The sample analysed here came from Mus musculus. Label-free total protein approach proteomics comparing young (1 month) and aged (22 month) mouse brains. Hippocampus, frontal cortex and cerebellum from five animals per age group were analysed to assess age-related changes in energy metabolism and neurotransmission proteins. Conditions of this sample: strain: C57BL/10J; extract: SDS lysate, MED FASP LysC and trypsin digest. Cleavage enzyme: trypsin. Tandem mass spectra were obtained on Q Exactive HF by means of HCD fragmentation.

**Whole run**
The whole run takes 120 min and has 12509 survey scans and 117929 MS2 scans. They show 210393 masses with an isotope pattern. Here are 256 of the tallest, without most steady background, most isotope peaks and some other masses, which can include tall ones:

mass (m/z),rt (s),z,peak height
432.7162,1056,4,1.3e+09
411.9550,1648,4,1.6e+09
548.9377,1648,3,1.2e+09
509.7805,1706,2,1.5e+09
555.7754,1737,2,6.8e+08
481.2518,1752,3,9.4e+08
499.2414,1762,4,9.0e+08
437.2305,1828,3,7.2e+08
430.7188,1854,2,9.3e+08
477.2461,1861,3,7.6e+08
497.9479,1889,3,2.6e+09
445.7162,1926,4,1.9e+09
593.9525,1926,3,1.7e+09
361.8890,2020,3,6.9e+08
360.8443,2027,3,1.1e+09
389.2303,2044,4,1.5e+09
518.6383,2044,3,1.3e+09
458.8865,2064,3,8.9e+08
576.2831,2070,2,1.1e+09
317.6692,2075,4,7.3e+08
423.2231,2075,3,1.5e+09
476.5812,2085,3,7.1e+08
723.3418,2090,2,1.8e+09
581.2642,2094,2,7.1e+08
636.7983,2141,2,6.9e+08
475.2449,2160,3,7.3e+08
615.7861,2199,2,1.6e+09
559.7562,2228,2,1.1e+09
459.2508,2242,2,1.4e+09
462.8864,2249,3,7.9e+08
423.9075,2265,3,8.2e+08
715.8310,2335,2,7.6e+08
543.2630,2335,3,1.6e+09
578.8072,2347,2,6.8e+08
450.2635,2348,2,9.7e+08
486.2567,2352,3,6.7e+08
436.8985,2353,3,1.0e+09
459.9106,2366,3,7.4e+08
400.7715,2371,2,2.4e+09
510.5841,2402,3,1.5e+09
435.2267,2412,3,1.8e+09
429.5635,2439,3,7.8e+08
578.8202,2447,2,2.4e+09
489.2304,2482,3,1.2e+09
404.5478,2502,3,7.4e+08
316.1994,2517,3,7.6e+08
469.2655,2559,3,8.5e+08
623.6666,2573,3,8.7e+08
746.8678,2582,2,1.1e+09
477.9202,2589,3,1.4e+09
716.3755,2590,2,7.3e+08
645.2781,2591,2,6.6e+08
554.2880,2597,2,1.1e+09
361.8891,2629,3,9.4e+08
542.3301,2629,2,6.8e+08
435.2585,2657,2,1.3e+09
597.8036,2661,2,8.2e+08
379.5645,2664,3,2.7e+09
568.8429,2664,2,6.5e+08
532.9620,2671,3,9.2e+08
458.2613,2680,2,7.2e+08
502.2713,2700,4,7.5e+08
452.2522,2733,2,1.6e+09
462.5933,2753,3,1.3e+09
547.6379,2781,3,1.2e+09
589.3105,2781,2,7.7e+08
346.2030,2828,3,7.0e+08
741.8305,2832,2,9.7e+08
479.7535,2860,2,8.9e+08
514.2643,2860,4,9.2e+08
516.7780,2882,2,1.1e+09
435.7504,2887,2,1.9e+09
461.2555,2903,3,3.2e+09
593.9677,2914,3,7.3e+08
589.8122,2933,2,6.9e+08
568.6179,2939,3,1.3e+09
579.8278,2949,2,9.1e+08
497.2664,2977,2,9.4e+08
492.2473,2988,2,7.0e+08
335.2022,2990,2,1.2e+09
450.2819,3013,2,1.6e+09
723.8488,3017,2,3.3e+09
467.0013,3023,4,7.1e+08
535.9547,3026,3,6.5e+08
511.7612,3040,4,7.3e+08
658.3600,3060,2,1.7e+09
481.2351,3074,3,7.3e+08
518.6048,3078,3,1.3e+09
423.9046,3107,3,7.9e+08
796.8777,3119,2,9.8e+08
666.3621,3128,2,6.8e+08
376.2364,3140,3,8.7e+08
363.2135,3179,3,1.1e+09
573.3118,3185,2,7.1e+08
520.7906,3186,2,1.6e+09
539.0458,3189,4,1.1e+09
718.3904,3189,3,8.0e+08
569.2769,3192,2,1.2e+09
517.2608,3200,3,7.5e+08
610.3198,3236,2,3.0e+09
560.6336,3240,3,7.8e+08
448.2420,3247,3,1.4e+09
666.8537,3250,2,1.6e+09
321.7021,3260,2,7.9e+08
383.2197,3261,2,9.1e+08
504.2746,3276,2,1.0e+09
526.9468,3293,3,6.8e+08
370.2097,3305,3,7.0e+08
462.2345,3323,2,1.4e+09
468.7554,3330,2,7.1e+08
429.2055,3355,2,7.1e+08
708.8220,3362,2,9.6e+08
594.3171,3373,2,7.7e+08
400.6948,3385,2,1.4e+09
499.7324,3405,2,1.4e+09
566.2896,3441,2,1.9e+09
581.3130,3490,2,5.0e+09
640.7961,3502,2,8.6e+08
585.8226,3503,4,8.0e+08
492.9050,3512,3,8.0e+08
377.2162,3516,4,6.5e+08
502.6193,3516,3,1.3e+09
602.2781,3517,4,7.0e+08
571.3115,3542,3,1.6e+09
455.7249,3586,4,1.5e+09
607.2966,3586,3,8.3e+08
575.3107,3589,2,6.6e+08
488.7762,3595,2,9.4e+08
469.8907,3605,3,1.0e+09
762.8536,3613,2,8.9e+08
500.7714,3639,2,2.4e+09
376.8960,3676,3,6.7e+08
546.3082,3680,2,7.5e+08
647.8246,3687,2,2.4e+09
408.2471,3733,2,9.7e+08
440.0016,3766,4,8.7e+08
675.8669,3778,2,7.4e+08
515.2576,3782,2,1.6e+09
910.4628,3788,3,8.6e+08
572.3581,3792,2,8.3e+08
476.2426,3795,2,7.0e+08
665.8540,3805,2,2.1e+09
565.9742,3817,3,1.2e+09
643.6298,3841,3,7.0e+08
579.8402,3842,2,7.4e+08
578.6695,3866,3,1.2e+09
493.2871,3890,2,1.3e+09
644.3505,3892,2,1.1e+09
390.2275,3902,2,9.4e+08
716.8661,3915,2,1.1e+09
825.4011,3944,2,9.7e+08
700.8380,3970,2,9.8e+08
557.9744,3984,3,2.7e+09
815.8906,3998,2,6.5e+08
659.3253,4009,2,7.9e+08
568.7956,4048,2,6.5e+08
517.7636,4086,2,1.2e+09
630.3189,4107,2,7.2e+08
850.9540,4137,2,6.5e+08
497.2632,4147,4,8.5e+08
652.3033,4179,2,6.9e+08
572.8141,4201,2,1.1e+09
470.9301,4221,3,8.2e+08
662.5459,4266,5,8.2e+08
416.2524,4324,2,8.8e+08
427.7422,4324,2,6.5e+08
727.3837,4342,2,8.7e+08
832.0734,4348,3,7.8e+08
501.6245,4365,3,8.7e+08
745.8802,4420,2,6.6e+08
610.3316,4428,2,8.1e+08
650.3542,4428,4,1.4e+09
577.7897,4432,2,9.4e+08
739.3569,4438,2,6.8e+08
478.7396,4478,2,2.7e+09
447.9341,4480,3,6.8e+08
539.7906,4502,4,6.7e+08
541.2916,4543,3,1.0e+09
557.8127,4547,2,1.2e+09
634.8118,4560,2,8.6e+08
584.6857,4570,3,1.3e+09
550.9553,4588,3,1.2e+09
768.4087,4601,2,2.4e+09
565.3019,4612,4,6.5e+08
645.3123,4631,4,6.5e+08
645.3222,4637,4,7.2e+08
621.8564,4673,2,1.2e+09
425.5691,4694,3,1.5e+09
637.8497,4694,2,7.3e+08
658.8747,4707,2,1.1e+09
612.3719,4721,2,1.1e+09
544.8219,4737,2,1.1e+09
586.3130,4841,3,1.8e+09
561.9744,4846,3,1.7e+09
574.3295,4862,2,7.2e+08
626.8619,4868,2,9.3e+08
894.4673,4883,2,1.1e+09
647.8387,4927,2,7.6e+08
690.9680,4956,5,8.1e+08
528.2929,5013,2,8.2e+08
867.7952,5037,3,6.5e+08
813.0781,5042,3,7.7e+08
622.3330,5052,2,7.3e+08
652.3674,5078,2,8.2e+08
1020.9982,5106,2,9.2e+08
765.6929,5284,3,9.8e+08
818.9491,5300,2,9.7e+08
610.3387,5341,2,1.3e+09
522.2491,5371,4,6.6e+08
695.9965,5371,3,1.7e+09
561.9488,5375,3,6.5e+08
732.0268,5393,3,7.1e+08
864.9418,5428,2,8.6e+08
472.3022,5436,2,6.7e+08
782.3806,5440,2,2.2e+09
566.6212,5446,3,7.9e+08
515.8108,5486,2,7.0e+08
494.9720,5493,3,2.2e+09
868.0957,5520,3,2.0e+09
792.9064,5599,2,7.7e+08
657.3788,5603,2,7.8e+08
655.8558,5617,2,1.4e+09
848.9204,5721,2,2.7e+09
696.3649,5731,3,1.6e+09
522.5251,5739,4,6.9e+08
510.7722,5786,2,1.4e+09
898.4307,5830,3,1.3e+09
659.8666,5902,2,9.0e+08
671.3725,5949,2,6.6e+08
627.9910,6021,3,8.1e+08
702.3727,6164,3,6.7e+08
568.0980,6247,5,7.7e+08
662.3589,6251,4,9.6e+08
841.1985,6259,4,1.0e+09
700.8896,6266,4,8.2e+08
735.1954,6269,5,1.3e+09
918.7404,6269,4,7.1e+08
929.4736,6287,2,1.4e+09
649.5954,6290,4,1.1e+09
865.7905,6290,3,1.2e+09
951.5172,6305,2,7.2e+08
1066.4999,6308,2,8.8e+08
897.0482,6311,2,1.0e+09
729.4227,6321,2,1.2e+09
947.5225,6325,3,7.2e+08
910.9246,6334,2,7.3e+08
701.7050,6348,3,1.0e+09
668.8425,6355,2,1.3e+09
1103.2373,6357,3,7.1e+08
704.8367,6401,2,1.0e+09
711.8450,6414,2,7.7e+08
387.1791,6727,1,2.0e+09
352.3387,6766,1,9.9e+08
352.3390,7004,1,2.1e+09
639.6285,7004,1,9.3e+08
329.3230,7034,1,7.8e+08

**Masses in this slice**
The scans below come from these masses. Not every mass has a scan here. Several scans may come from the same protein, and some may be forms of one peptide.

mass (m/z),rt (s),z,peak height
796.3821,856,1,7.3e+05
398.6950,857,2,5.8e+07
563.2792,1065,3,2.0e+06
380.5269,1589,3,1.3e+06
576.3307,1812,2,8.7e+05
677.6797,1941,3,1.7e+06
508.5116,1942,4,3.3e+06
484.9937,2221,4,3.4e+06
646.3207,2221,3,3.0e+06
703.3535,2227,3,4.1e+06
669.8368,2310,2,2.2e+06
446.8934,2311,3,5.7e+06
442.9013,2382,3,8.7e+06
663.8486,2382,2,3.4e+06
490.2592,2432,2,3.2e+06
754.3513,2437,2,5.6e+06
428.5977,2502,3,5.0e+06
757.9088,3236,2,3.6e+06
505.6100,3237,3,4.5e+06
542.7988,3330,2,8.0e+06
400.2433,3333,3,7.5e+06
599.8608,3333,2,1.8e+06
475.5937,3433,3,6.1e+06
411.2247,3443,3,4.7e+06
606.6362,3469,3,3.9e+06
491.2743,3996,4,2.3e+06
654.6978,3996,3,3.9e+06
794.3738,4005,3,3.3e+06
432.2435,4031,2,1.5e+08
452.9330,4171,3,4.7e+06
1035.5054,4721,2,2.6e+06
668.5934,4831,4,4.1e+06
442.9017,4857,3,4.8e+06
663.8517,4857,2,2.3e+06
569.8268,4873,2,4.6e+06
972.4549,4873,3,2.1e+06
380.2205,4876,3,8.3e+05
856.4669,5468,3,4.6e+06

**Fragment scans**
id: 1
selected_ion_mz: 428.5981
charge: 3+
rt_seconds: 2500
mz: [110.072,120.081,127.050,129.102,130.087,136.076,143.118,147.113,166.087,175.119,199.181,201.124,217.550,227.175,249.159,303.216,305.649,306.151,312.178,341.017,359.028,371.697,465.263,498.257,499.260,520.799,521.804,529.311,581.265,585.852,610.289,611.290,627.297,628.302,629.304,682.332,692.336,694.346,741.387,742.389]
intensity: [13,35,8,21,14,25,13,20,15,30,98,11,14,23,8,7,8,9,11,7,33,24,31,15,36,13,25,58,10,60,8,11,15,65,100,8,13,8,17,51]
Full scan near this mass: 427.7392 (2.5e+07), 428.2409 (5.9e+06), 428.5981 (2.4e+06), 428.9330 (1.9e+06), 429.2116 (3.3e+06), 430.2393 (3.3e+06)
Peptide candidates: {"LLQRLLEDRK": "90%"}
Protein: Dystonin (Dst, Q91ZU6)
Peak labels: {"y1-H2O": 129.10, "y1-NH3": 130.09, "y1": 147.11, "a2": 199.18, "b2": 227.18, "y2": 303.22, "y8-NH3²⁺": 520.80, "y8²⁺": 529.31, "y9²⁺": 585.85}

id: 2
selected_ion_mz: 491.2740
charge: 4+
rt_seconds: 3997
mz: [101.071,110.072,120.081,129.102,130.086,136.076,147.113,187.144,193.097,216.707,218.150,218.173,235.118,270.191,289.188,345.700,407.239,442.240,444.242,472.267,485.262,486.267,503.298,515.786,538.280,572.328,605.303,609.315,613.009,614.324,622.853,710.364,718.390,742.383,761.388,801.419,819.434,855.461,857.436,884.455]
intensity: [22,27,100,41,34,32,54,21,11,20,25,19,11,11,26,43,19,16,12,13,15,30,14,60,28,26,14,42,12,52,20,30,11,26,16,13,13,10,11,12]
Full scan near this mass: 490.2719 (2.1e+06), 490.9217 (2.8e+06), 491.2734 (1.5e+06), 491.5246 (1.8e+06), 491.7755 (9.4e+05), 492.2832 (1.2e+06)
Peptide candidates: {"GDLRYITISGNRVIDAAK": "99%"}
Protein: Dystonin (Dst, Q91ZU6)
Peak labels: {"y1-H2O": 129.10, "y1-NH3": 130.09, "Imm-Y": 136.08, "y1": 147.11, "y2": 218.15, "y3": 289.19, "b4": 442.24, "y9²⁺": 472.27, "y10²⁺": 515.79, "y11²⁺": 572.33, "b5": 605.30, "y12²⁺": 622.85, "b6": 718.39, "b7-H2O": 801.42, "b7": 819.43}

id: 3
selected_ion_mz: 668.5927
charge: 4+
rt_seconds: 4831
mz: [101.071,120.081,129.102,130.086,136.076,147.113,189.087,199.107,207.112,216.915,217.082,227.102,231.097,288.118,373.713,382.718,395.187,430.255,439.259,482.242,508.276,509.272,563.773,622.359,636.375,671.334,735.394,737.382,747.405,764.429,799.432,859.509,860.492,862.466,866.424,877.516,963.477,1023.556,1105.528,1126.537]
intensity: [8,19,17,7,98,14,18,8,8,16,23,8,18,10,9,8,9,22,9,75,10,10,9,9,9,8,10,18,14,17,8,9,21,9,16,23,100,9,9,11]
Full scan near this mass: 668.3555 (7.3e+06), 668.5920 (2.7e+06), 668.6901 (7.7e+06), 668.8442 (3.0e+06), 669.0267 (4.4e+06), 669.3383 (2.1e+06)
Peptide candidates: {"SEAYQQQIEMERLNHQAELLLK": "60%"}
Protein: Dystonin (Dst, Q91ZU6), if the peptide is right
Peak labels: {"Imm-Q": 101.07, "y1-H2O": 129.10, "y1-NH3": 130.09, "Imm-Y": 136.08, "y1": 147.11, "a2": 189.09, "b2": 217.08, "b3": 288.12, "y14²⁺": 862.47}
Probably mixed in: QLKPPAELYPEDINTFK (3+), giving y4 509.27, y5 622.36, y6 737.38, b7 764.43, y7 866.42, b8 877.52, y8 963.48, y9 1126.54

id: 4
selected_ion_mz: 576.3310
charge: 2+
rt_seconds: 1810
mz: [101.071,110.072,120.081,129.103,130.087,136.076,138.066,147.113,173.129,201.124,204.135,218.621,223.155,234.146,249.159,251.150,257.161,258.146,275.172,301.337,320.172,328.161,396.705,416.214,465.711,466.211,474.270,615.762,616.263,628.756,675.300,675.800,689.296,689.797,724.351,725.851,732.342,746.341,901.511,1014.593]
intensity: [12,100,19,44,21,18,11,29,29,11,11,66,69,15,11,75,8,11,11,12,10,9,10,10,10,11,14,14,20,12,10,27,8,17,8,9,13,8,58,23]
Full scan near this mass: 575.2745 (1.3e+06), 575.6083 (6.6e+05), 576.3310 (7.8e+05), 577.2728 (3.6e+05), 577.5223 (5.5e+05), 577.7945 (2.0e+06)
Peptide candidates: {"HLSVLQAQQK": "99%"}
Protein: Dystonin (Dst, Q91ZU6)
Peak labels: {"Imm-Q": 101.07, "Imm-H": 110.07, "y1-H2O": 129.10, "y1-NH3": 130.09, "y1": 147.11, "internal LS-CO": 173.13, "internal LS": 201.12, "a2": 223.16, "b2": 251.15, "y2-H2O": 257.16, "y2-NH3": 258.15, "y2": 275.17, "b3-H2O": 320.17, "internal QAQ": 328.16, "y4": 474.27, "y8": 901.51, "y9": 1014.59}

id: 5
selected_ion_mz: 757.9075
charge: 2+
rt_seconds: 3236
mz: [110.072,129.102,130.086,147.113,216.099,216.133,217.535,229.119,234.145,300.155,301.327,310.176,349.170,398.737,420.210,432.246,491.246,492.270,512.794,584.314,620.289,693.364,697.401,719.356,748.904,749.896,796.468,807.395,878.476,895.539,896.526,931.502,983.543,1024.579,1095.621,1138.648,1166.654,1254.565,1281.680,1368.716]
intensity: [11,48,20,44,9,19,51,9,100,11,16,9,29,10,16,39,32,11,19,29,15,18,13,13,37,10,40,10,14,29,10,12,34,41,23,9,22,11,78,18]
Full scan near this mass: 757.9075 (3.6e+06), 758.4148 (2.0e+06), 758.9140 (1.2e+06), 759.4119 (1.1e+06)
Peptide candidates: {"RLAQDLVVEAADSK": "90%"}
Protein: Dystonin (Dst, Q91ZU6)
Peak labels: {"y1-H2O": 129.10, "y1-NH3": 130.09, "y1": 147.11, "y2-H2O": 216.13, "internal DL": 229.12, "y2": 234.15, "internal VEA": 300.16, "y3": 349.17, "b7²⁺": 398.74, "y4": 420.21, "y5": 491.25, "b9²⁺": 512.79, "b5": 584.31, "y6": 620.29, "b6": 697.40, "y7": 719.36, "precursor-H2O²⁺": 748.90, "b7": 796.47, "b8": 895.54, "y9": 931.50, "b9": 1024.58, "b10": 1095.62, "b11": 1166.65, "b12": 1281.68, "b13": 1368.72}

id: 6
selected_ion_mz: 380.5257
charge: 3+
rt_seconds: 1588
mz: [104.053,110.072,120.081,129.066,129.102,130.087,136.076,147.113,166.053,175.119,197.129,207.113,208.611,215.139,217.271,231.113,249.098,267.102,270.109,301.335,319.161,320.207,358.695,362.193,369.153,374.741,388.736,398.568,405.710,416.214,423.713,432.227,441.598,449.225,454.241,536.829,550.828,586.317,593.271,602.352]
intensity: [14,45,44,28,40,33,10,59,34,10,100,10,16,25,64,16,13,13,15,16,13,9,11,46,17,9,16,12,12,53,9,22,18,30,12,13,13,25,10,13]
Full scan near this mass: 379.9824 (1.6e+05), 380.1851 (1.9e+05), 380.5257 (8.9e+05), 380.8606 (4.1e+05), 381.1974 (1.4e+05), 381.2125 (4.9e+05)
Peptide candidates: {"EISSHGLPGDK": "90%"}
Protein: Dystonin (Dst, Q91ZU6)
Peak labels: {"Imm-H": 110.07, "y1-H2O": 129.10, "y1-NH3": 130.09, "y1": 147.11, "y4²⁺": 208.61, "a2": 215.14, "internal PGD": 270.11, "y3": 319.16, "y7²⁺": 362.19, "internal SSHG": 369.15, "y8²⁺": 405.71, "y4": 416.21, "y9²⁺": 449.23, "y6": 586.32, "b6-H2O": 593.27}

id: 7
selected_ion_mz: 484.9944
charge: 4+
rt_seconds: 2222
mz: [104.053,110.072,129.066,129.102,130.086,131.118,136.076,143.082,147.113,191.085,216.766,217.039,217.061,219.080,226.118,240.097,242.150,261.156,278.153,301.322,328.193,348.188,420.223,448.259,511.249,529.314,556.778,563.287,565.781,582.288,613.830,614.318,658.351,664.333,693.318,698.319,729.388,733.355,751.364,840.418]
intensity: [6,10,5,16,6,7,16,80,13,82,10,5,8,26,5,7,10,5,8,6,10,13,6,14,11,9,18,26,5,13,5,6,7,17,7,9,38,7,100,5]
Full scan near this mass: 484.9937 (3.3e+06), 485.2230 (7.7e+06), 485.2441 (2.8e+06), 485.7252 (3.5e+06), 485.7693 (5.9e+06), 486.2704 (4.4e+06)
Peptide candidates: {"EQLEVHHSLGPQAYSNK": "99%"}
Protein: Dystonin (Dst, Q91ZU6)
Peak labels: {"Imm-H": 110.07, "y1-H2O": 129.10, "y1-NH3": 130.09, "Imm-Y": 136.08, "y1": 147.11, "b2-H2O": 240.10, "y2": 261.16, "y3": 348.19, "y4": 511.25, "b10-H2O²⁺": 556.78, "b10²⁺": 565.78, "y5": 582.29, "b11²⁺": 614.32, "y6-NH3": 693.32, "y15²⁺": 840.42}
Probably mixed in: SMSTDGLMK (2+), giving b2 219.08, y2 278.15, y4 448.26, y5 563.29, y6 664.33, y7 751.36

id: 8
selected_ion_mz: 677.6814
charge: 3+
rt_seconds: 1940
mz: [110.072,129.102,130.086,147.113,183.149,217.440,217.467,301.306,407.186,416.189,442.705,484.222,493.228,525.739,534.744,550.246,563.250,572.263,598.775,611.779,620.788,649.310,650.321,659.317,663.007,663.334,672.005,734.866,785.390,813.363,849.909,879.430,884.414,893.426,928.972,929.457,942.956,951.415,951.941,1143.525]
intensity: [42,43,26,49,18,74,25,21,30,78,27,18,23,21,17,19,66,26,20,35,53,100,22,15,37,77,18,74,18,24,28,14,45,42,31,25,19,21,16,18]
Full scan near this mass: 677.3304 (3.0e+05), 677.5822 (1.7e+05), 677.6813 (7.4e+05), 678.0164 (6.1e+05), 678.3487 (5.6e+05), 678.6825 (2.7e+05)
Peptide candidates: {"TASRWRQTPTPADTESVK": "90%"}
Protein: Dystonin (Dst, Q91ZU6)
Peak labels: {"y1-H2O": 129.10, "y1-NH3": 130.09, "y1": 147.11, "precursor-NH3³⁺": 672.01, "b13²⁺": 734.87, "b14²⁺": 785.39, "b15²⁺": 849.91, "b16-H2O²⁺": 884.41, "b16²⁺": 893.43, "y9-H2O": 929.46, "b17²⁺": 942.96}

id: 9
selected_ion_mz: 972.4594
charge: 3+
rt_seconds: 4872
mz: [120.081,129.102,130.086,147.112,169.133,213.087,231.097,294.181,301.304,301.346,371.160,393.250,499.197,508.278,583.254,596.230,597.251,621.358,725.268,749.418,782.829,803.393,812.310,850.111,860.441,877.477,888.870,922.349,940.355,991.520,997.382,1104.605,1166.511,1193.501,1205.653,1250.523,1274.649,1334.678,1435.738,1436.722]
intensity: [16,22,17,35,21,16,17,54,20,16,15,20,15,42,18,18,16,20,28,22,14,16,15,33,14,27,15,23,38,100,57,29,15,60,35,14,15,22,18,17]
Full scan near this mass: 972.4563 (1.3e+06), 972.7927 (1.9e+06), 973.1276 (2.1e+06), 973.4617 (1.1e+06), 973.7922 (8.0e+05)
Peptide candidates: {"AEEHEESQGPVGTETETINQQLDVFK": "99%"}
Protein: Dystonin (Dst, Q91ZU6)
Peak labels: {"Imm-F": 120.08, "y1-H2O": 129.10, "y1-NH3": 130.09, "y1": 147.11, "internal TE-H2O": 213.09, "internal TE": 231.10, "y2": 294.18, "y3": 393.25, "b9²⁺": 499.20, "y4": 508.28, "b5": 596.23, "b11²⁺": 597.25, "y5": 621.36, "b6": 725.27, "y6": 749.42, "b15-NH3²⁺": 782.83, "b7": 812.31, "y7-NH3": 860.44, "y7": 877.48, "b8-H2O": 922.35, "b8": 940.36, "y8": 991.52, "b9": 997.38, "y9": 1104.61, "b11": 1193.50, "y10": 1205.65, "b12": 1250.52, "y11": 1334.68, "y12": 1435.74}

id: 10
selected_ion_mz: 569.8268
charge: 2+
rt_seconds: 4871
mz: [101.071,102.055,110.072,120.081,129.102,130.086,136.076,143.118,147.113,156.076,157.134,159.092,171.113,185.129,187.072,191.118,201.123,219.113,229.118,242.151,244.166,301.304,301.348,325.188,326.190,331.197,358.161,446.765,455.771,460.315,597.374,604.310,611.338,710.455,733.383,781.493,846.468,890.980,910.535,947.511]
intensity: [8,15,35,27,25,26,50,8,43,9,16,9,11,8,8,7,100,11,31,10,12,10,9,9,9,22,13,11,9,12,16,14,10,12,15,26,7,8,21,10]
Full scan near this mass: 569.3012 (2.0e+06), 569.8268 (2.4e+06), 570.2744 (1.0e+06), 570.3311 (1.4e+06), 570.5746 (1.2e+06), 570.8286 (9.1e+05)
Peptide candidates: {"DLEALHSLLK": "99%"}
Protein: Dystonin (Dst, Q91ZU6)
Peak labels: {"Imm-E": 102.06, "Imm-H": 110.07, "y1-H2O": 129.10, "y1-NH3": 130.09, "y1": 147.11, "internal AL-CO": 157.13, "internal AL": 185.13, "a2": 201.12, "b2": 229.12, "b3": 358.16, "y8-H2O²⁺": 446.77, "y8²⁺": 455.77, "y4": 460.32, "y5": 597.37, "y6": 710.46, "y7": 781.49, "y8": 910.54}

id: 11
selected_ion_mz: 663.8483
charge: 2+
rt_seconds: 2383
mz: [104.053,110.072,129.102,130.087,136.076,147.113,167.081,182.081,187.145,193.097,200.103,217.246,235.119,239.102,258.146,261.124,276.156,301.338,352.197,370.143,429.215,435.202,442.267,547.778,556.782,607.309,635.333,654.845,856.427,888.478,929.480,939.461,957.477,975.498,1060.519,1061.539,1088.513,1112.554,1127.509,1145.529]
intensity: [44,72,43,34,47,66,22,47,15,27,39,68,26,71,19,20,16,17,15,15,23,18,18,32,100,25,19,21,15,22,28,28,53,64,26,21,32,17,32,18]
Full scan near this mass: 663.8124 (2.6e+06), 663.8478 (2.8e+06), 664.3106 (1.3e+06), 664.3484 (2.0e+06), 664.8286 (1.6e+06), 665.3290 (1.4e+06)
Peptide candidates: {"LTHSLQEELEK": "99%"}
Protein: Dystonin (Dst, Q91ZU6)
Peak labels: {"Imm-H": 110.07, "y1-H2O": 129.10, "y1-NH3": 130.09, "y1": 147.11, "a2": 187.15, "y2-H2O": 258.15, "y2": 276.16, "b3": 352.20, "y9-H2O²⁺": 547.78, "y9²⁺": 556.78, "y10²⁺": 607.31, "precursor-H2O²⁺": 654.85, "y7": 888.48, "y8-H2O": 957.48, "y8": 975.50, "y9": 1112.55}

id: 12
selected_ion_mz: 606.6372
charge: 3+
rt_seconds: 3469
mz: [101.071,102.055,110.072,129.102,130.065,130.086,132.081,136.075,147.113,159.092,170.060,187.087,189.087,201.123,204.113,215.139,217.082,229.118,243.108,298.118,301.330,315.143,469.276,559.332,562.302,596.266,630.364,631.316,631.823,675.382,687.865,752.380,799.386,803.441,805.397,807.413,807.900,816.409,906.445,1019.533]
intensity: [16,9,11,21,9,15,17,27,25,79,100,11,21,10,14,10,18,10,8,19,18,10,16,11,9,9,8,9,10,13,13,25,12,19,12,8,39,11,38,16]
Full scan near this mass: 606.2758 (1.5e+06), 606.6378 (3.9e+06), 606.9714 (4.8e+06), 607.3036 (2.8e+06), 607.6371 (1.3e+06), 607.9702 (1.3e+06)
Peptide candidates: {"WQELNQLTMDRQQK": "99%"}
Protein: Dystonin (Dst, Q91ZU6)
Peak labels: {"Imm-Q": 101.07, "Imm-E": 102.06, "y1-H2O": 129.10, "y1-NH3": 130.09, "y1": 147.11, "Imm-W": 159.09, "internal LT": 215.14, "internal NQ": 243.11, "b2-NH3": 298.12, "b2": 315.14, "internal LNQL": 469.28, "y4": 559.33, "y10²⁺": 631.32, "y10²⁺ isotope": 631.82, "y11²⁺": 687.87, "y12²⁺": 752.38, "b6": 799.39, "y6": 805.40, "y13-H2O²⁺": 807.41, "y13-NH3²⁺": 807.90, "y13²⁺": 816.41, "y7": 906.45, "y8": 1019.53}

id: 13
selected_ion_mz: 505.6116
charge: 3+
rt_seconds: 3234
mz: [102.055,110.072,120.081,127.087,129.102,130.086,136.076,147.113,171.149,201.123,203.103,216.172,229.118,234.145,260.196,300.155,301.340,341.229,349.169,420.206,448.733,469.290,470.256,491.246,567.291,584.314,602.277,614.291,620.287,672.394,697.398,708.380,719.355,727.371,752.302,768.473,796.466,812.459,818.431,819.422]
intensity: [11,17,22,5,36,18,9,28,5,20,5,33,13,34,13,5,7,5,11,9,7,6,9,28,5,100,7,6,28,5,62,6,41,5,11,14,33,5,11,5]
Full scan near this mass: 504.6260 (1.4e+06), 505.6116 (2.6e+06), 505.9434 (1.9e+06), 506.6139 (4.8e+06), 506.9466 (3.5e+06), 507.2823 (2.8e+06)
The same neutral mass as scan 5, in a different charge state and at about the same time. Shared peaks include scan 5's b7, y1, y2, y3, y4, y5, y6 and y7.
Peptide candidates: {"RLAQDLVVEAADSK": "99%"}
Protein: Dystonin (Dst, Q91ZU6)
Peak labels: {"Imm-E": 102.06, "b2-NH3²⁺": 127.09, "y1-H2O": 129.10, "y1-NH3": 130.09, "y1": 147.11, "internal DL-CO": 201.12, "internal DL": 229.12, "y2": 234.15, "internal VEA": 300.16, "b3": 341.23, "y3": 349.17, "y4": 420.21, "b4": 469.29, "y5": 491.25, "b5-NH3": 567.29, "b5": 584.31, "y6-H2O": 602.28, "y6": 620.29, "b6": 697.40, "y7": 719.36, "a7": 768.47, "b7": 796.47, "y8": 818.43}

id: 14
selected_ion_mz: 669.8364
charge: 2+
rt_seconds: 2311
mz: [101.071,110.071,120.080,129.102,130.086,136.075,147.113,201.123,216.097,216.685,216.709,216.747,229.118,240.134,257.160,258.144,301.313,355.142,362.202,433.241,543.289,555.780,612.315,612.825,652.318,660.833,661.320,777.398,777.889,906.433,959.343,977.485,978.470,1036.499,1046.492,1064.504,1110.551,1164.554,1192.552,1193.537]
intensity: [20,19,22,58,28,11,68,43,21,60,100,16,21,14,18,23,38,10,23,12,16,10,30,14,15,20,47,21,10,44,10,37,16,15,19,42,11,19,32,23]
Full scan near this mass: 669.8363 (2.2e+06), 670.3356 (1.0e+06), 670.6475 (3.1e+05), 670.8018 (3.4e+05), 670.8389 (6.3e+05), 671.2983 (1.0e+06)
Peptide candidates: {"DLSARFSEASQK": "99%"}
Protein: Dystonin (Dst, Q91ZU6)
Peak labels: {"Imm-Q": 101.07, "Imm-F": 120.08, "y1-H2O": 129.10, "y1-NH3": 130.09, "y1": 147.11, "a2": 201.12, "internal SQ": 216.10, "b2": 229.12, "y2-H2O": 257.16, "y2-NH3": 258.14, "y3": 362.20, "y4": 433.24, "b5": 543.29, "y10²⁺": 555.78, "y11²⁺": 612.32, "precursor-H2O²⁺": 660.83, "precursor-NH3²⁺": 661.32, "b7": 777.40, "b8": 906.43, "a10": 1036.50, "b10-H2O": 1046.49, "b10": 1064.50, "y10": 1110.55, "b11": 1192.55}

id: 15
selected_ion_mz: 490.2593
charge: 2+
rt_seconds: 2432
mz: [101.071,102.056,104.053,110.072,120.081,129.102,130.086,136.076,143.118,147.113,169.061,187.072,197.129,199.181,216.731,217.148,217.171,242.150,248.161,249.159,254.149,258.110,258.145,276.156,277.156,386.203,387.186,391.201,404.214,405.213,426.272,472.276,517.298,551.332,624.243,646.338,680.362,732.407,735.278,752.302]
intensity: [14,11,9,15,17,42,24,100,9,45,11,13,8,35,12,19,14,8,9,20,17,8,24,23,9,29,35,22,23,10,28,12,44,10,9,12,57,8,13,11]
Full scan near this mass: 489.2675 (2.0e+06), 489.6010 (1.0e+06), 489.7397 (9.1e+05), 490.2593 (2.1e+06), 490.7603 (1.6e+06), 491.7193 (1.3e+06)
Peptide candidates: {"EGIYIQEK": "99%"}
Protein: Dystonin (Dst, Q91ZU6)
Peak labels: {"Imm-Q": 101.07, "a1": 102.06, "y1-H2O": 129.10, "y1-NH3": 130.09, "Imm-Y": 136.08, "y1": 147.11, "b2-H2O": 169.06, "b2": 187.07, "internal IQ": 242.15, "internal IY-CO": 249.16, "internal QE": 258.11, "y2-H2O": 258.15, "y2": 276.16, "internal IY": 277.16, "y3-H2O": 386.20, "y3-NH3": 387.19, "y3": 404.21, "internal YIQ": 405.21, "y4": 517.30, "y5": 680.36}

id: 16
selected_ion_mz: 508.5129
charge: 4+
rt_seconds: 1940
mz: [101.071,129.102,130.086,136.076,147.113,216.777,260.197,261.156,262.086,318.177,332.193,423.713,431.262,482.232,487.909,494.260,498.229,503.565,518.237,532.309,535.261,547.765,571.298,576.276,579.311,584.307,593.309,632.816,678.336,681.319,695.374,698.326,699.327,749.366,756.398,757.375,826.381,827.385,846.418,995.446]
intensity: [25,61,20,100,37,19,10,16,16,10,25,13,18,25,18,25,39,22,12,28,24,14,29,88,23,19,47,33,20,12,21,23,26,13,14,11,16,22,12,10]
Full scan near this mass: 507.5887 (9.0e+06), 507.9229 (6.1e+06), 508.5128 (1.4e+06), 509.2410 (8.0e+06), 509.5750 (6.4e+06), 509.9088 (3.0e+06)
Peptide candidates: {"TASRWRQTPTPADTESVK": "90%"}
Protein: Dystonin (Dst, Q91ZU6)
Peak labels: {"Imm-Q": 101.07, "y1-H2O": 129.10, "y1-NH3": 130.09, "y1": 147.11, "y8²⁺": 423.71, "b8²⁺": 494.26, "b10-H2O²⁺": 584.31, "b10²⁺": 593.31, "y6": 678.34, "y7": 749.37, "y8": 846.42}

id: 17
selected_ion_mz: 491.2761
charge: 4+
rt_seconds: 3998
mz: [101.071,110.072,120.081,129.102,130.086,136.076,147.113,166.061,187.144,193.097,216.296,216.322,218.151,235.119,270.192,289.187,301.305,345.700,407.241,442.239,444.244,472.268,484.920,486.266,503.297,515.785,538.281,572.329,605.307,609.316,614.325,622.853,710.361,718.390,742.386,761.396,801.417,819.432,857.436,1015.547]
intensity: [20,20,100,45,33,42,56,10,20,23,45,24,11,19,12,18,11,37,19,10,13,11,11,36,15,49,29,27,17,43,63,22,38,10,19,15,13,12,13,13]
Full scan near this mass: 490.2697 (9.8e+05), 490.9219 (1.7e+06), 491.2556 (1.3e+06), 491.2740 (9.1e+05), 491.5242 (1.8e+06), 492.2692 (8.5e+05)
Same precursor as scan 2 and at about the same time. Recurring here: scan 2's b7, y1, y2, y3, y9²⁺, y10²⁺, y11²⁺ and y12²⁺.
Peptide candidates: {"GDLRYITISGNRVIDAAK": "99%"}
Protein: Dystonin (Dst, Q91ZU6)
Peak labels: {"y1-H2O": 129.10, "y1-NH3": 130.09, "Imm-Y": 136.08, "y1": 147.11, "y2": 218.15, "y3": 289.19, "b4": 442.24, "y9²⁺": 472.27, "y10²⁺": 515.79, "y11²⁺": 572.33, "b5": 605.31, "y12²⁺": 622.85, "b6": 718.39, "b7-H2O": 801.42, "b7": 819.43}

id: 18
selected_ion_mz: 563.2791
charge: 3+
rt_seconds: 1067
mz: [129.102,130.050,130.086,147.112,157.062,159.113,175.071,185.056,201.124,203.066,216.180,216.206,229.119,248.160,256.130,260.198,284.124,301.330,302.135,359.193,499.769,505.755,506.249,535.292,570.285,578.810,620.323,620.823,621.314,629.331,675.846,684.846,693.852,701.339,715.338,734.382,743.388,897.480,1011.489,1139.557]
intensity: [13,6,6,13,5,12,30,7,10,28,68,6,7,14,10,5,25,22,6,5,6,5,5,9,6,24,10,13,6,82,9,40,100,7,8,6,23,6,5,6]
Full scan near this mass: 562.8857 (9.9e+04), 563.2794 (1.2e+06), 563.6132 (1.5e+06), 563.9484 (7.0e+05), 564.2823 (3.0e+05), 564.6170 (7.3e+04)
Peptide candidates: {"DSVETSATHREVQTK": "99%"}
Protein: Dystonin (Dst, Q91ZU6)
Peak labels: {"y1-H2O": 129.10, "y1-NH3": 130.09, "y1": 147.11, "a2": 175.07, "b2-H2O": 185.06, "internal VE-CO": 201.12, "b2": 203.07, "internal VE": 229.12, "y2": 248.16, "b3-H2O": 284.12, "b3": 302.14, "y3-NH3": 359.19, "y8²⁺": 499.77, "y9²⁺": 535.29, "y10²⁺": 578.81, "y11-H2O²⁺": 620.32, "y11-NH3²⁺": 620.82, "y11²⁺": 629.33, "y12-H2O²⁺": 684.85, "y12²⁺": 693.85, "y13-H2O²⁺": 734.38, "y13²⁺": 743.39, "y7": 897.48}

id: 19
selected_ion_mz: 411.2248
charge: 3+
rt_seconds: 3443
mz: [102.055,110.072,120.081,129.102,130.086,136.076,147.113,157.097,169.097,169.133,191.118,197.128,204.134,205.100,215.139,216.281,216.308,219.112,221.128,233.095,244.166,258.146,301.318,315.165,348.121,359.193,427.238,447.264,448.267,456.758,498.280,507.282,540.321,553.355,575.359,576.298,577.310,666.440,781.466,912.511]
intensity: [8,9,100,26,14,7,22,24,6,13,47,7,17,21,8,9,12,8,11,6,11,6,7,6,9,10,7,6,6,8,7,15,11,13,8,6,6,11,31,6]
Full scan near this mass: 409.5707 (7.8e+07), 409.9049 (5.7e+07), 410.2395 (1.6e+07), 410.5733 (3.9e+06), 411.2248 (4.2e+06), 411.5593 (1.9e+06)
Peptide candidates: {"AFTMDILRHK": "99%"}
Protein: Dystonin (Dst, Q91ZU6)
Peak labels: {"Imm-H": 110.07, "Imm-F": 120.08, "y1-H2O": 129.10, "y1-NH3": 130.09, "y1": 147.11, "a2": 191.12, "internal TM-CO": 205.10, "b2": 219.11, "internal TM": 233.10, "internal TMD": 348.12, "y7²⁺": 456.76, "y8-H2O²⁺": 498.28, "y8²⁺": 507.28, "y4": 553.36, "y5": 666.44, "y6": 781.47, "y7": 912.51}

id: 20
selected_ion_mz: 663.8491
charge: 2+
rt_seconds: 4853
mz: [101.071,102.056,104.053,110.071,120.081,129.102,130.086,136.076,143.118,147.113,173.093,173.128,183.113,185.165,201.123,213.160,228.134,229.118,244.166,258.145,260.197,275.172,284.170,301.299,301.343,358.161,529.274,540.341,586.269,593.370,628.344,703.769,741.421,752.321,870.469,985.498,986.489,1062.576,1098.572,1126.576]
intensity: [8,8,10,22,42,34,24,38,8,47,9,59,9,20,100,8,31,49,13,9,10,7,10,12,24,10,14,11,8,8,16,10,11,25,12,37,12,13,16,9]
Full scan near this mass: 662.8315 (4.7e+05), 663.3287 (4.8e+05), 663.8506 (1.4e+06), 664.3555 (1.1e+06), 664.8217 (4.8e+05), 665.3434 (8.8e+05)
Peptide candidates: {"DIIDELVTSGHK": "99%"}
Protein: Dystonin (Dst, Q91ZU6)
Peak labels: {"Imm-E": 102.06, "Imm-H": 110.07, "y1-H2O": 129.10, "y1-NH3": 130.09, "y1": 147.11, "internal LV-CO": 185.17, "a2": 201.12, "internal LV": 213.16, "b2": 229.12, "y2": 284.17, "internal IDE": 358.16, "y5": 529.27, "b5": 586.27, "y6": 628.34, "y7": 741.42, "y8": 870.47, "y9": 985.50, "b9": 986.49, "y10": 1098.57}

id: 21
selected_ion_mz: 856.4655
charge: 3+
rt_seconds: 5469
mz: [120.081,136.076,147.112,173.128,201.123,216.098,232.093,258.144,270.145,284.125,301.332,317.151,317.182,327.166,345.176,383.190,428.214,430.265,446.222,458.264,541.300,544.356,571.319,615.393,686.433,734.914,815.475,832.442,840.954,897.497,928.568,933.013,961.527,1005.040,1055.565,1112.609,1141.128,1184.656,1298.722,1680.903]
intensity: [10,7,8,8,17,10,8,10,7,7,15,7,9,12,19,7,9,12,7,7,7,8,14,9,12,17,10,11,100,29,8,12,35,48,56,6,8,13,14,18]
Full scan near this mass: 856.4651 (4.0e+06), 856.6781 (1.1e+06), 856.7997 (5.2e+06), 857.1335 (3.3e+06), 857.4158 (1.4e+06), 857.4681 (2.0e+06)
Peptide candidates: {"LSSGLTSGALPDAVNQQLEAAQRLK": "99%"}
Protein: Dystonin (Dst, Q91ZU6)
Peak labels: {"y1": 147.11, "a2": 173.13, "b2": 201.12, "internal SGA": 216.10, "internal SSG": 232.09, "internal SGL": 258.14, "b3-H2O": 270.15, "internal PDA": 284.13, "a4": 317.18, "b4-H2O": 327.17, "b4": 345.18, "internal PDAV": 383.19, "a5": 430.27, "b5": 458.26, "b6-H2O": 541.30, "y4": 544.36, "y5": 615.39, "y6": 686.43, "y13²⁺": 734.91, "y7": 815.48, "y15-NH3²⁺": 832.44, "y15²⁺": 840.95, "y16²⁺": 897.50, "y17²⁺": 933.01, "y18²⁺": 961.53, "y19²⁺": 1005.04, "y20²⁺": 1055.57, "y11": 1298.72, "y15": 1680.90}

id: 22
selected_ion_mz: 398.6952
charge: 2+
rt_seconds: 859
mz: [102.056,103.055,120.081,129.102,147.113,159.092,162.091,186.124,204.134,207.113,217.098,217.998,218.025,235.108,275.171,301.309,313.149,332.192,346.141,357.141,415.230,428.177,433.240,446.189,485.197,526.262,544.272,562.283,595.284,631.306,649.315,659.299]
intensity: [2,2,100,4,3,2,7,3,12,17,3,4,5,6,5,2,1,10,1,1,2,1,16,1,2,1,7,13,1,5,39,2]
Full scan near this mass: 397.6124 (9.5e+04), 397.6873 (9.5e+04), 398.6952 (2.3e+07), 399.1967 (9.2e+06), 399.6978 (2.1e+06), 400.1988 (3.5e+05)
Relative to scan 14, this peptide measures about 542.28 Da lighter. Shared peaks include that scan's y1 and y4. Shifted by that mass: that scan's b7 to 235.11 (b2 here).
Peptide candidates: {"FSEASQK": "98%"}
Protein: Dystonin (Dst, Q91ZU6)
Peak labels: {"Imm-E": 102.06, "Imm-F": 120.08, "y1-H2O": 129.10, "y1": 147.11, "a2": 207.11, "b2-H2O": 217.10, "b2": 235.11, "y2": 275.17, "b3-H2O": 346.14, "y4-H2O": 415.23, "y4": 433.24, "y5-H2O": 544.27, "y5": 562.28, "y6-H2O": 631.31, "y6": 649.32}

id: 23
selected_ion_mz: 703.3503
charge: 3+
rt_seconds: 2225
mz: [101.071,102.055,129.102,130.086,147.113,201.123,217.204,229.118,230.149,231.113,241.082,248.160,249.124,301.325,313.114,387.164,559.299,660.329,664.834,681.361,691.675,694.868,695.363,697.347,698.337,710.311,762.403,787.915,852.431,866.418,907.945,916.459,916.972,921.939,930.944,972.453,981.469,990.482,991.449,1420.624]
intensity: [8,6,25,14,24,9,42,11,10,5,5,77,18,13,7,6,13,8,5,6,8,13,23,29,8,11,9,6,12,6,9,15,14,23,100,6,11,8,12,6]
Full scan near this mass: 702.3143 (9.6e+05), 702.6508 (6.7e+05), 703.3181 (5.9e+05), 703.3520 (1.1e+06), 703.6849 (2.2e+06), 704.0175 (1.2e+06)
Peptide candidates: {"EFQEVSRDTQRQLQDTK": "90%"}
Protein: Dystonin (Dst, Q91ZU6)
Peak labels: {"Imm-Q": 101.07, "a1": 102.06, "y1-H2O": 129.10, "y1-NH3": 130.09, "y1": 147.11, "internal EV-CO": 201.12, "internal EV": 229.12, "y2-H2O": 230.15, "y2": 248.16, "a2": 249.12, "b3-H2O": 387.16, "y9²⁺": 559.30, "y11²⁺": 694.87, "precursor-H2O³⁺": 697.35, "y13²⁺": 787.92, "y14²⁺": 852.43, "y15-NH3²⁺": 907.95, "y15²⁺": 916.46, "b15-H2O²⁺": 921.94, "b15²⁺": 930.94, "b16-H2O²⁺": 972.45, "b16²⁺": 981.47, "b8": 991.45}

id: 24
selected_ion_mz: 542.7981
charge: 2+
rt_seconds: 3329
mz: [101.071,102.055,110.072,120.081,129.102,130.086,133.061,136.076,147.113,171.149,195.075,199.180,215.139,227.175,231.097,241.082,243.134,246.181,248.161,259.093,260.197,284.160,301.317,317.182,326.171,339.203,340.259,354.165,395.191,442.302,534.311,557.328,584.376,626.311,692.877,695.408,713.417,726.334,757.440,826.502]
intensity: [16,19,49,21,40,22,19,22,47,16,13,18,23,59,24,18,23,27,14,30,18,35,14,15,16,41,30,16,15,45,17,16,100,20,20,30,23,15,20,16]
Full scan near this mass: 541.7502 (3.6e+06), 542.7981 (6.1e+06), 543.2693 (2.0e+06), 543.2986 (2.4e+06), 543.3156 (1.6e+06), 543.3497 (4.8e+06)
Peptide candidates: {"EEIEPLQVK": "99%"}
Protein: Dystonin (Dst, Q91ZU6)
Peak labels: {"Imm-Q": 101.07, "a1": 102.06, "y1-H2O": 129.10, "y1-NH3": 130.09, "y1": 147.11, "a2": 231.10, "b2-H2O": 241.08, "y2": 246.18, "b2": 259.09, "internal PLQ": 339.20, "b3-H2O": 354.17, "y5": 584.38, "y6-H2O": 695.41, "y6": 713.42, "y7": 826.50}

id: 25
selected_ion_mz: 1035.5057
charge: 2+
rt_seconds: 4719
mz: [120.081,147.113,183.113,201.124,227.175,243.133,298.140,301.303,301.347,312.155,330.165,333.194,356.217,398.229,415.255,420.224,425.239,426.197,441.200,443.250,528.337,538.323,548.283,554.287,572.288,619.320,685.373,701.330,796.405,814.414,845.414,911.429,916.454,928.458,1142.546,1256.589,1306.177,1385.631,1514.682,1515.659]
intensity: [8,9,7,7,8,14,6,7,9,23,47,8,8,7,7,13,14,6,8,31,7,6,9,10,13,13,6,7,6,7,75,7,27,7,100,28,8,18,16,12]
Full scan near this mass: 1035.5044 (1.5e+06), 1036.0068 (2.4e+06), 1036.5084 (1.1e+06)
Peptide candidates: {"LSELLEENPEAPEAQSWK": "99%"}
Protein: Dystonin (Dst, Q91ZU6)
Peak labels: {"y1": 147.11, "b2-H2O": 183.11, "b2": 201.12, "internal LL": 227.18, "internal EL": 243.13, "internal PEA": 298.14, "b3-H2O": 312.16, "b3": 330.17, "y2": 333.19, "internal ELL": 356.22, "a4": 415.26, "y3": 420.22, "b4-H2O": 425.24, "internal PEAQ": 426.20, "b4": 443.25, "b5-H2O": 538.32, "y4": 548.28, "y5": 619.32, "b6": 685.37, "b7-H2O": 796.41, "b7": 814.41, "y7": 845.41, "b8-NH3": 911.43, "y8": 916.45, "b8": 928.46, "y10": 1142.55, "y11": 1256.59, "y12": 1385.63, "y13": 1514.68}

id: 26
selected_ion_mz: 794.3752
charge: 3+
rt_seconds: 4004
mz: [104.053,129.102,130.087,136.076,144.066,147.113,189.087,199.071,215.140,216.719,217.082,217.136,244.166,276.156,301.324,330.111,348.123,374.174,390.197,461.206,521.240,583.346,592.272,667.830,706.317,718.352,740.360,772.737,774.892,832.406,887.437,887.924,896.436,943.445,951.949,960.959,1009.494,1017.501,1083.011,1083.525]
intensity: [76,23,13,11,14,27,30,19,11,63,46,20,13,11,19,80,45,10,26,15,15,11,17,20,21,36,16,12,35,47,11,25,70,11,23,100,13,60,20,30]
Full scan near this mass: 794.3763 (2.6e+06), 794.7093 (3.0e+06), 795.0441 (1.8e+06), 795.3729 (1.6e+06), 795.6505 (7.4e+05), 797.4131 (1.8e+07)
Peptide candidates: {"DTMLEQDITGRQSSINAMNEK": "99%"}
Protein: Dystonin (Dst, Q91ZU6)
Peak labels: {"Imm-M": 104.05, "y1-H2O": 129.10, "y1-NH3": 130.09, "y1": 147.11, "a2": 189.09, "b2-H2O": 199.07, "internal IT": 215.14, "b2": 217.08, "y2": 276.16, "b3-H2O": 330.11, "b3": 348.12, "internal MLE": 374.17, "y3": 390.20, "b4": 461.21, "y4": 521.24, "y5": 592.27, "y12²⁺": 667.83, "y6": 706.32, "y13²⁺": 718.35, "y14²⁺": 774.89, "y15²⁺": 832.41, "y16-H2O²⁺": 887.44, "y16-NH3²⁺": 887.92, "y16²⁺": 896.44, "y17-H2O²⁺": 951.95, "y17²⁺": 960.96, "y18²⁺": 1017.50, "y19²⁺": 1083.01}

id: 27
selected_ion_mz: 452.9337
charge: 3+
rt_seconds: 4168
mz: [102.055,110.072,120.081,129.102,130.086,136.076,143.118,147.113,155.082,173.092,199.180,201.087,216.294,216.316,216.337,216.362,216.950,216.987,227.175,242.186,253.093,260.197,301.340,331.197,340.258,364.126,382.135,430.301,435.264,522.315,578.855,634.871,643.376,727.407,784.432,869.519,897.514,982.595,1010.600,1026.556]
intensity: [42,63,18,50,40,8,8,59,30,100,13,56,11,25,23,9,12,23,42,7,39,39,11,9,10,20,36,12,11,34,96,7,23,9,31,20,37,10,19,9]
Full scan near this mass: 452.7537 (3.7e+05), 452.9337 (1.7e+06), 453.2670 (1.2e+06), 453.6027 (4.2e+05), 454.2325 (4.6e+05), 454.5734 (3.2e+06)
Peptide candidates: {"AELSRQLEGILK": "99%"}
Protein: Dystonin (Dst, Q91ZU6)
Peak labels: {"Imm-E": 102.06, "y1-H2O": 129.10, "y1-NH3": 130.09, "y1": 147.11, "a2": 173.09, "internal IL-CO": 199.18, "b2": 201.09, "internal IL": 227.18, "y2-H2O": 242.19, "y2": 260.20, "y4": 430.30, "y9²⁺": 522.32, "y10²⁺": 578.86, "y11²⁺": 643.38}

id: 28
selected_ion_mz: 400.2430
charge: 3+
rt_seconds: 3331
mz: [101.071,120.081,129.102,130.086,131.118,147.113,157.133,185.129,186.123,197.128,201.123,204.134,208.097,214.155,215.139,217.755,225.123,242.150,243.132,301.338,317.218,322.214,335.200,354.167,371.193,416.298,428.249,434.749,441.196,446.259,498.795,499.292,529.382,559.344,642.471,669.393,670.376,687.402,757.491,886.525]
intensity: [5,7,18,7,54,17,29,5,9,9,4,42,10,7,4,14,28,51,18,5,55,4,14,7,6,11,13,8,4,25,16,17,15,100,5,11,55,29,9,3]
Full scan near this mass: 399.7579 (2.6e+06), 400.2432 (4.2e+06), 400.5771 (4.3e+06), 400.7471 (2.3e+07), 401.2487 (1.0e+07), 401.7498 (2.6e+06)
Peptide candidates: {"ALQEDILLRK": "99%"}
Protein: Dystonin (Dst, Q91ZU6)
Peak labels: {"Imm-Q": 101.07, "y1-H2O": 129.10, "y1-NH3": 130.09, "y1": 147.11, "a2": 157.13, "b2": 185.13, "y3": 416.30, "y8-H2O²⁺": 498.80, "y8-NH3²⁺": 499.29, "y4": 529.38, "y5": 642.47, "y6": 757.49}

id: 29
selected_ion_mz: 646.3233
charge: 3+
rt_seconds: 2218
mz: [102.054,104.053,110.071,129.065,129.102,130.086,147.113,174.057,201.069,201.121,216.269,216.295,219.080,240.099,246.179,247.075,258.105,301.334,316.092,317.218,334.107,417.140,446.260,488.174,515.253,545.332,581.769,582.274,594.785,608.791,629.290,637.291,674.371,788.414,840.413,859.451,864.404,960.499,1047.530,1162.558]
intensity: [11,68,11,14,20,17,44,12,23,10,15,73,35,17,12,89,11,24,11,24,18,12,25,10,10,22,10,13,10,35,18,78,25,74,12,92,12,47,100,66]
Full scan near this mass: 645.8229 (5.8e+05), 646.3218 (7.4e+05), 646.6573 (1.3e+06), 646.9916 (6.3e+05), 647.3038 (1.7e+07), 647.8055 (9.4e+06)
Peptide candidates: {"EQLEVHHSLGPQAYSNK": "60%"}
Protein: Dystonin (Dst, Q91ZU6), if the peptide is right
Peak labels: {"a1": 102.05, "Imm-H": 110.07, "y1-H2O": 129.10, "y1-NH3": 130.09, "y1": 147.11, "b2-H2O": 240.10, "b2": 258.11, "b5-NH3": 582.27, "y15²⁺": 840.41, "y8": 864.40, "y10-NH3": 1047.53}
Probably mixed in: MDSTANEVEAVK (2+), giving b2 247.08, y3 317.22, b3 334.11, y4 446.26, y5 545.33, y6 674.37, y7 788.41, y8 859.45, y9 960.50, y11 1162.56

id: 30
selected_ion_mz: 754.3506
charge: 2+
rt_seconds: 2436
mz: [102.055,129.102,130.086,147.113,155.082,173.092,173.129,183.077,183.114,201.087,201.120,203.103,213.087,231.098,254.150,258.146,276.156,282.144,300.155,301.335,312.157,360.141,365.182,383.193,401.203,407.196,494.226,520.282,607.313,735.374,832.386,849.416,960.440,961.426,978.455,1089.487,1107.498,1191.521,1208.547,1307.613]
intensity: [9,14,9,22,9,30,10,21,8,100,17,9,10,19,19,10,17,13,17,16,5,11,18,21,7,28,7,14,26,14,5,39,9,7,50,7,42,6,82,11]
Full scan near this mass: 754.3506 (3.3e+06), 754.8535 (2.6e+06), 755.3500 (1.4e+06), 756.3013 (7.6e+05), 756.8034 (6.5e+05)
Peptide candidates: {"EAVTEENQSLMEK": "99%"}
Protein: Dystonin (Dst, Q91ZU6)
Peak labels: {"a1": 102.06, "y1-H2O": 129.10, "y1-NH3": 130.09, "y1": 147.11, "a2": 173.09, "b2-H2O": 183.08, "b2": 201.09, "internal TE-CO": 203.10, "internal TE-H2O": 213.09, "internal TE": 231.10, "y2-H2O": 258.15, "y2": 276.16, "b3-H2O": 282.14, "b3": 300.16, "internal TEE": 360.14, "b4-H2O": 383.19, "b4": 401.20, "y3": 407.20, "y4": 520.28, "y5": 607.31, "y6": 735.37, "y7-NH3": 832.39, "y7": 849.42, "y8-H2O": 960.44, "y8-NH3": 961.43, "y8": 978.46, "y9-H2O": 1089.49, "y9": 1107.50, "y10-NH3": 1191.52, "y10": 1208.55, "y11": 1307.61}

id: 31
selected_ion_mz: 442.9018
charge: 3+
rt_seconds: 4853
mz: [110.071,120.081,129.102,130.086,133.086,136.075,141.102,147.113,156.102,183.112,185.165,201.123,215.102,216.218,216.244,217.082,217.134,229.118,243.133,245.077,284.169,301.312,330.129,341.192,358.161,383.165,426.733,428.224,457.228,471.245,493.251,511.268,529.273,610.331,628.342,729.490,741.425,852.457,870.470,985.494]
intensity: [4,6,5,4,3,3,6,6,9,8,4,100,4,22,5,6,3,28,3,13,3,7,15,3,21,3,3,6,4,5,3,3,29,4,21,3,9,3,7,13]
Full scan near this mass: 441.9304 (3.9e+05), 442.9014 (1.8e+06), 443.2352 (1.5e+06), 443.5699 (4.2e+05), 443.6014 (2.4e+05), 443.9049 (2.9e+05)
Same neutral mass as scan 20, in a different charge state and at about the same time. The peaks in common include scan 20's b2, y1, y2, y5, y6, y7, y8 and y9.
Peptide candidates: {"DIIDELVTSGHK": "99%"}
Protein: Dystonin (Dst, Q91ZU6)
Peak labels: {"Imm-H": 110.07, "y1-H2O": 129.10, "y1-NH3": 130.09, "y1": 147.11, "a2": 201.12, "internal DE-CO": 217.08, "b2": 229.12, "internal EL": 243.13, "internal DE": 245.08, "y2": 284.17, "y3": 341.19, "internal IDE": 358.16, "internal TSGH": 383.17, "y8-H2O²⁺": 426.73, "y4": 428.22, "b4": 457.23, "internal IIDE": 471.25, "y9²⁺": 493.25, "y5-H2O": 511.27, "y5": 529.27, "y6-H2O": 610.33, "y6": 628.34, "y7": 741.43, "y8-H2O": 852.46, "y8": 870.47, "y9": 985.49}

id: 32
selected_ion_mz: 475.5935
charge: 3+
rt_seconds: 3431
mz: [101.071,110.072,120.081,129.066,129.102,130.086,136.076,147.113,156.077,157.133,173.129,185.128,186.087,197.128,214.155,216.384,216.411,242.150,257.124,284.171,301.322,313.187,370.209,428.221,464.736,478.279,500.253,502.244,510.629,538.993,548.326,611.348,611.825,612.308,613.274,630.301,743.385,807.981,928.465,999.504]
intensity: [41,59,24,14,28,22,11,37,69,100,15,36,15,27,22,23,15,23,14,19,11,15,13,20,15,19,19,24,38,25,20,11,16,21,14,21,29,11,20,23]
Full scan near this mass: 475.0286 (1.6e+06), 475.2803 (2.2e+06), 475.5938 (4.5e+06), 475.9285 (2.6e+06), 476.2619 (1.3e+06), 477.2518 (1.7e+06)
Peptide candidates: {"ALQLAGQLQSMHK": "99%"}
Protein: Dystonin (Dst, Q91ZU6)
Peak labels: {"Imm-Q": 101.07, "Imm-H": 110.07, "internal AG": 129.07, "y1-H2O": 129.10, "y1-NH3": 130.09, "y1": 147.11, "a2": 157.13, "b2": 185.13, "internal GQ": 186.09, "internal LQ-CO": 214.16, "internal LQ": 242.15, "internal AGQ": 257.12, "y2": 284.17, "b3": 313.19, "internal QLQ": 370.21, "y8²⁺": 464.74, "y9²⁺": 500.25, "y4": 502.24, "y11-H2O²⁺": 611.83, "y11-NH3²⁺": 612.31, "y5-NH3": 613.27, "y5": 630.30, "y6": 743.39, "y8": 928.47, "y9": 999.50}

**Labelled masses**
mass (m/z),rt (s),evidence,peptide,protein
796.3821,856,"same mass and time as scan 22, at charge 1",FSEASQK,Dst
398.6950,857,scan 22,FSEASQK,Dst
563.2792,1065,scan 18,DSVETSATHREVQTK,Dst
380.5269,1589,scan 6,EISSHGLPGDK,Dst
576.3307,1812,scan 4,HLSVLQAQQK,Dst
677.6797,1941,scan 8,TASRWRQTPTPADTESVK,Dst
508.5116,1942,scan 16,TASRWRQTPTPADTESVK,Dst
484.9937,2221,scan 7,EQLEVHHSLGPQAYSNK,Dst
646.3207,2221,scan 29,EQLEVHHSLGPQAYSNK (uncertain),"Dst, if the peptide is right"
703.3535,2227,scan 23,EFQEVSRDTQRQLQDTK,Dst
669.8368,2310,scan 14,DLSARFSEASQK,Dst
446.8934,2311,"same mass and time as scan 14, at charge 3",DLSARFSEASQK,Dst
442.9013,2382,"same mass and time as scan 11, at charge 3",LTHSLQEELEK,Dst
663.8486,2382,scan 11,LTHSLQEELEK,Dst
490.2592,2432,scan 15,EGIYIQEK,Dst
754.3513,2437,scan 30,EAVTEENQSLMEK,Dst
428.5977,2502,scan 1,LLQRLLEDRK,Dst
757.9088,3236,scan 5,RLAQDLVVEAADSK,Dst
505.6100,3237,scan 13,RLAQDLVVEAADSK,Dst
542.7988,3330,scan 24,EEIEPLQVK,Dst
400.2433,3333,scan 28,ALQEDILLRK,Dst
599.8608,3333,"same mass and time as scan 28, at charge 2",ALQEDILLRK,Dst
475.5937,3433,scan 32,ALQLAGQLQSMHK,Dst
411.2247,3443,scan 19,AFTMDILRHK,Dst
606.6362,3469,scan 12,WQELNQLTMDRQQK,Dst
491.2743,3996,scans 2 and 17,GDLRYITISGNRVIDAAK,Dst
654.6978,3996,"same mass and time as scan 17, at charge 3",GDLRYITISGNRVIDAAK,Dst
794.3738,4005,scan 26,DTMLEQDITGRQSSINAMNEK,Dst
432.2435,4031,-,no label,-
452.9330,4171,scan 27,AELSRQLEGILK,Dst
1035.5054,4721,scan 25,LSELLEENPEAPEAQSWK,Dst
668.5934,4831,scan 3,SEAYQQQIEMERLNHQAELLLK (uncertain),"Dst, if the peptide is right"
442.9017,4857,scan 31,DIIDELVTSGHK,Dst
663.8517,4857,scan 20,DIIDELVTSGHK,Dst
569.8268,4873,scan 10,DLEALHSLLK,Dst
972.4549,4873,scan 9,AEEHEESQGPVGTETETINQQLDVFK,Dst
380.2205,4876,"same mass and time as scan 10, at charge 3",DLEALHSLLK,Dst
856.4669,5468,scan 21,LSSGLTSGALPDAVNQQLEAAQRLK,Dst

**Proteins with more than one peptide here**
- Scans 1, 2, 4, 5, 6, 7, 8, 9, 10, 11, 12, 13, 14, 15, 16, 17, 18, 19, 20, 21, 22, 23, 24, 25, 26, 27, 28, 30, 31 and 32: 26 peptides of Dystonin (Dst, Q91ZU6). These scans cover residues 3843-3853, 3904-3921, 3934-3948, 4131-4151, 4173-4184, 4250-4270, 4466-4483, 4510-4527, 4537-4550, 4690-4714, 4745-4756, 4961-4973, 4997-5040, 5054-5067, 5231-5256, 5261-5269, 5368-5377, 5477-5486, 5539-5551, 5695-5716 and 5833-5840 of its 7393 residues. Scans 3 and 29 may belong here too.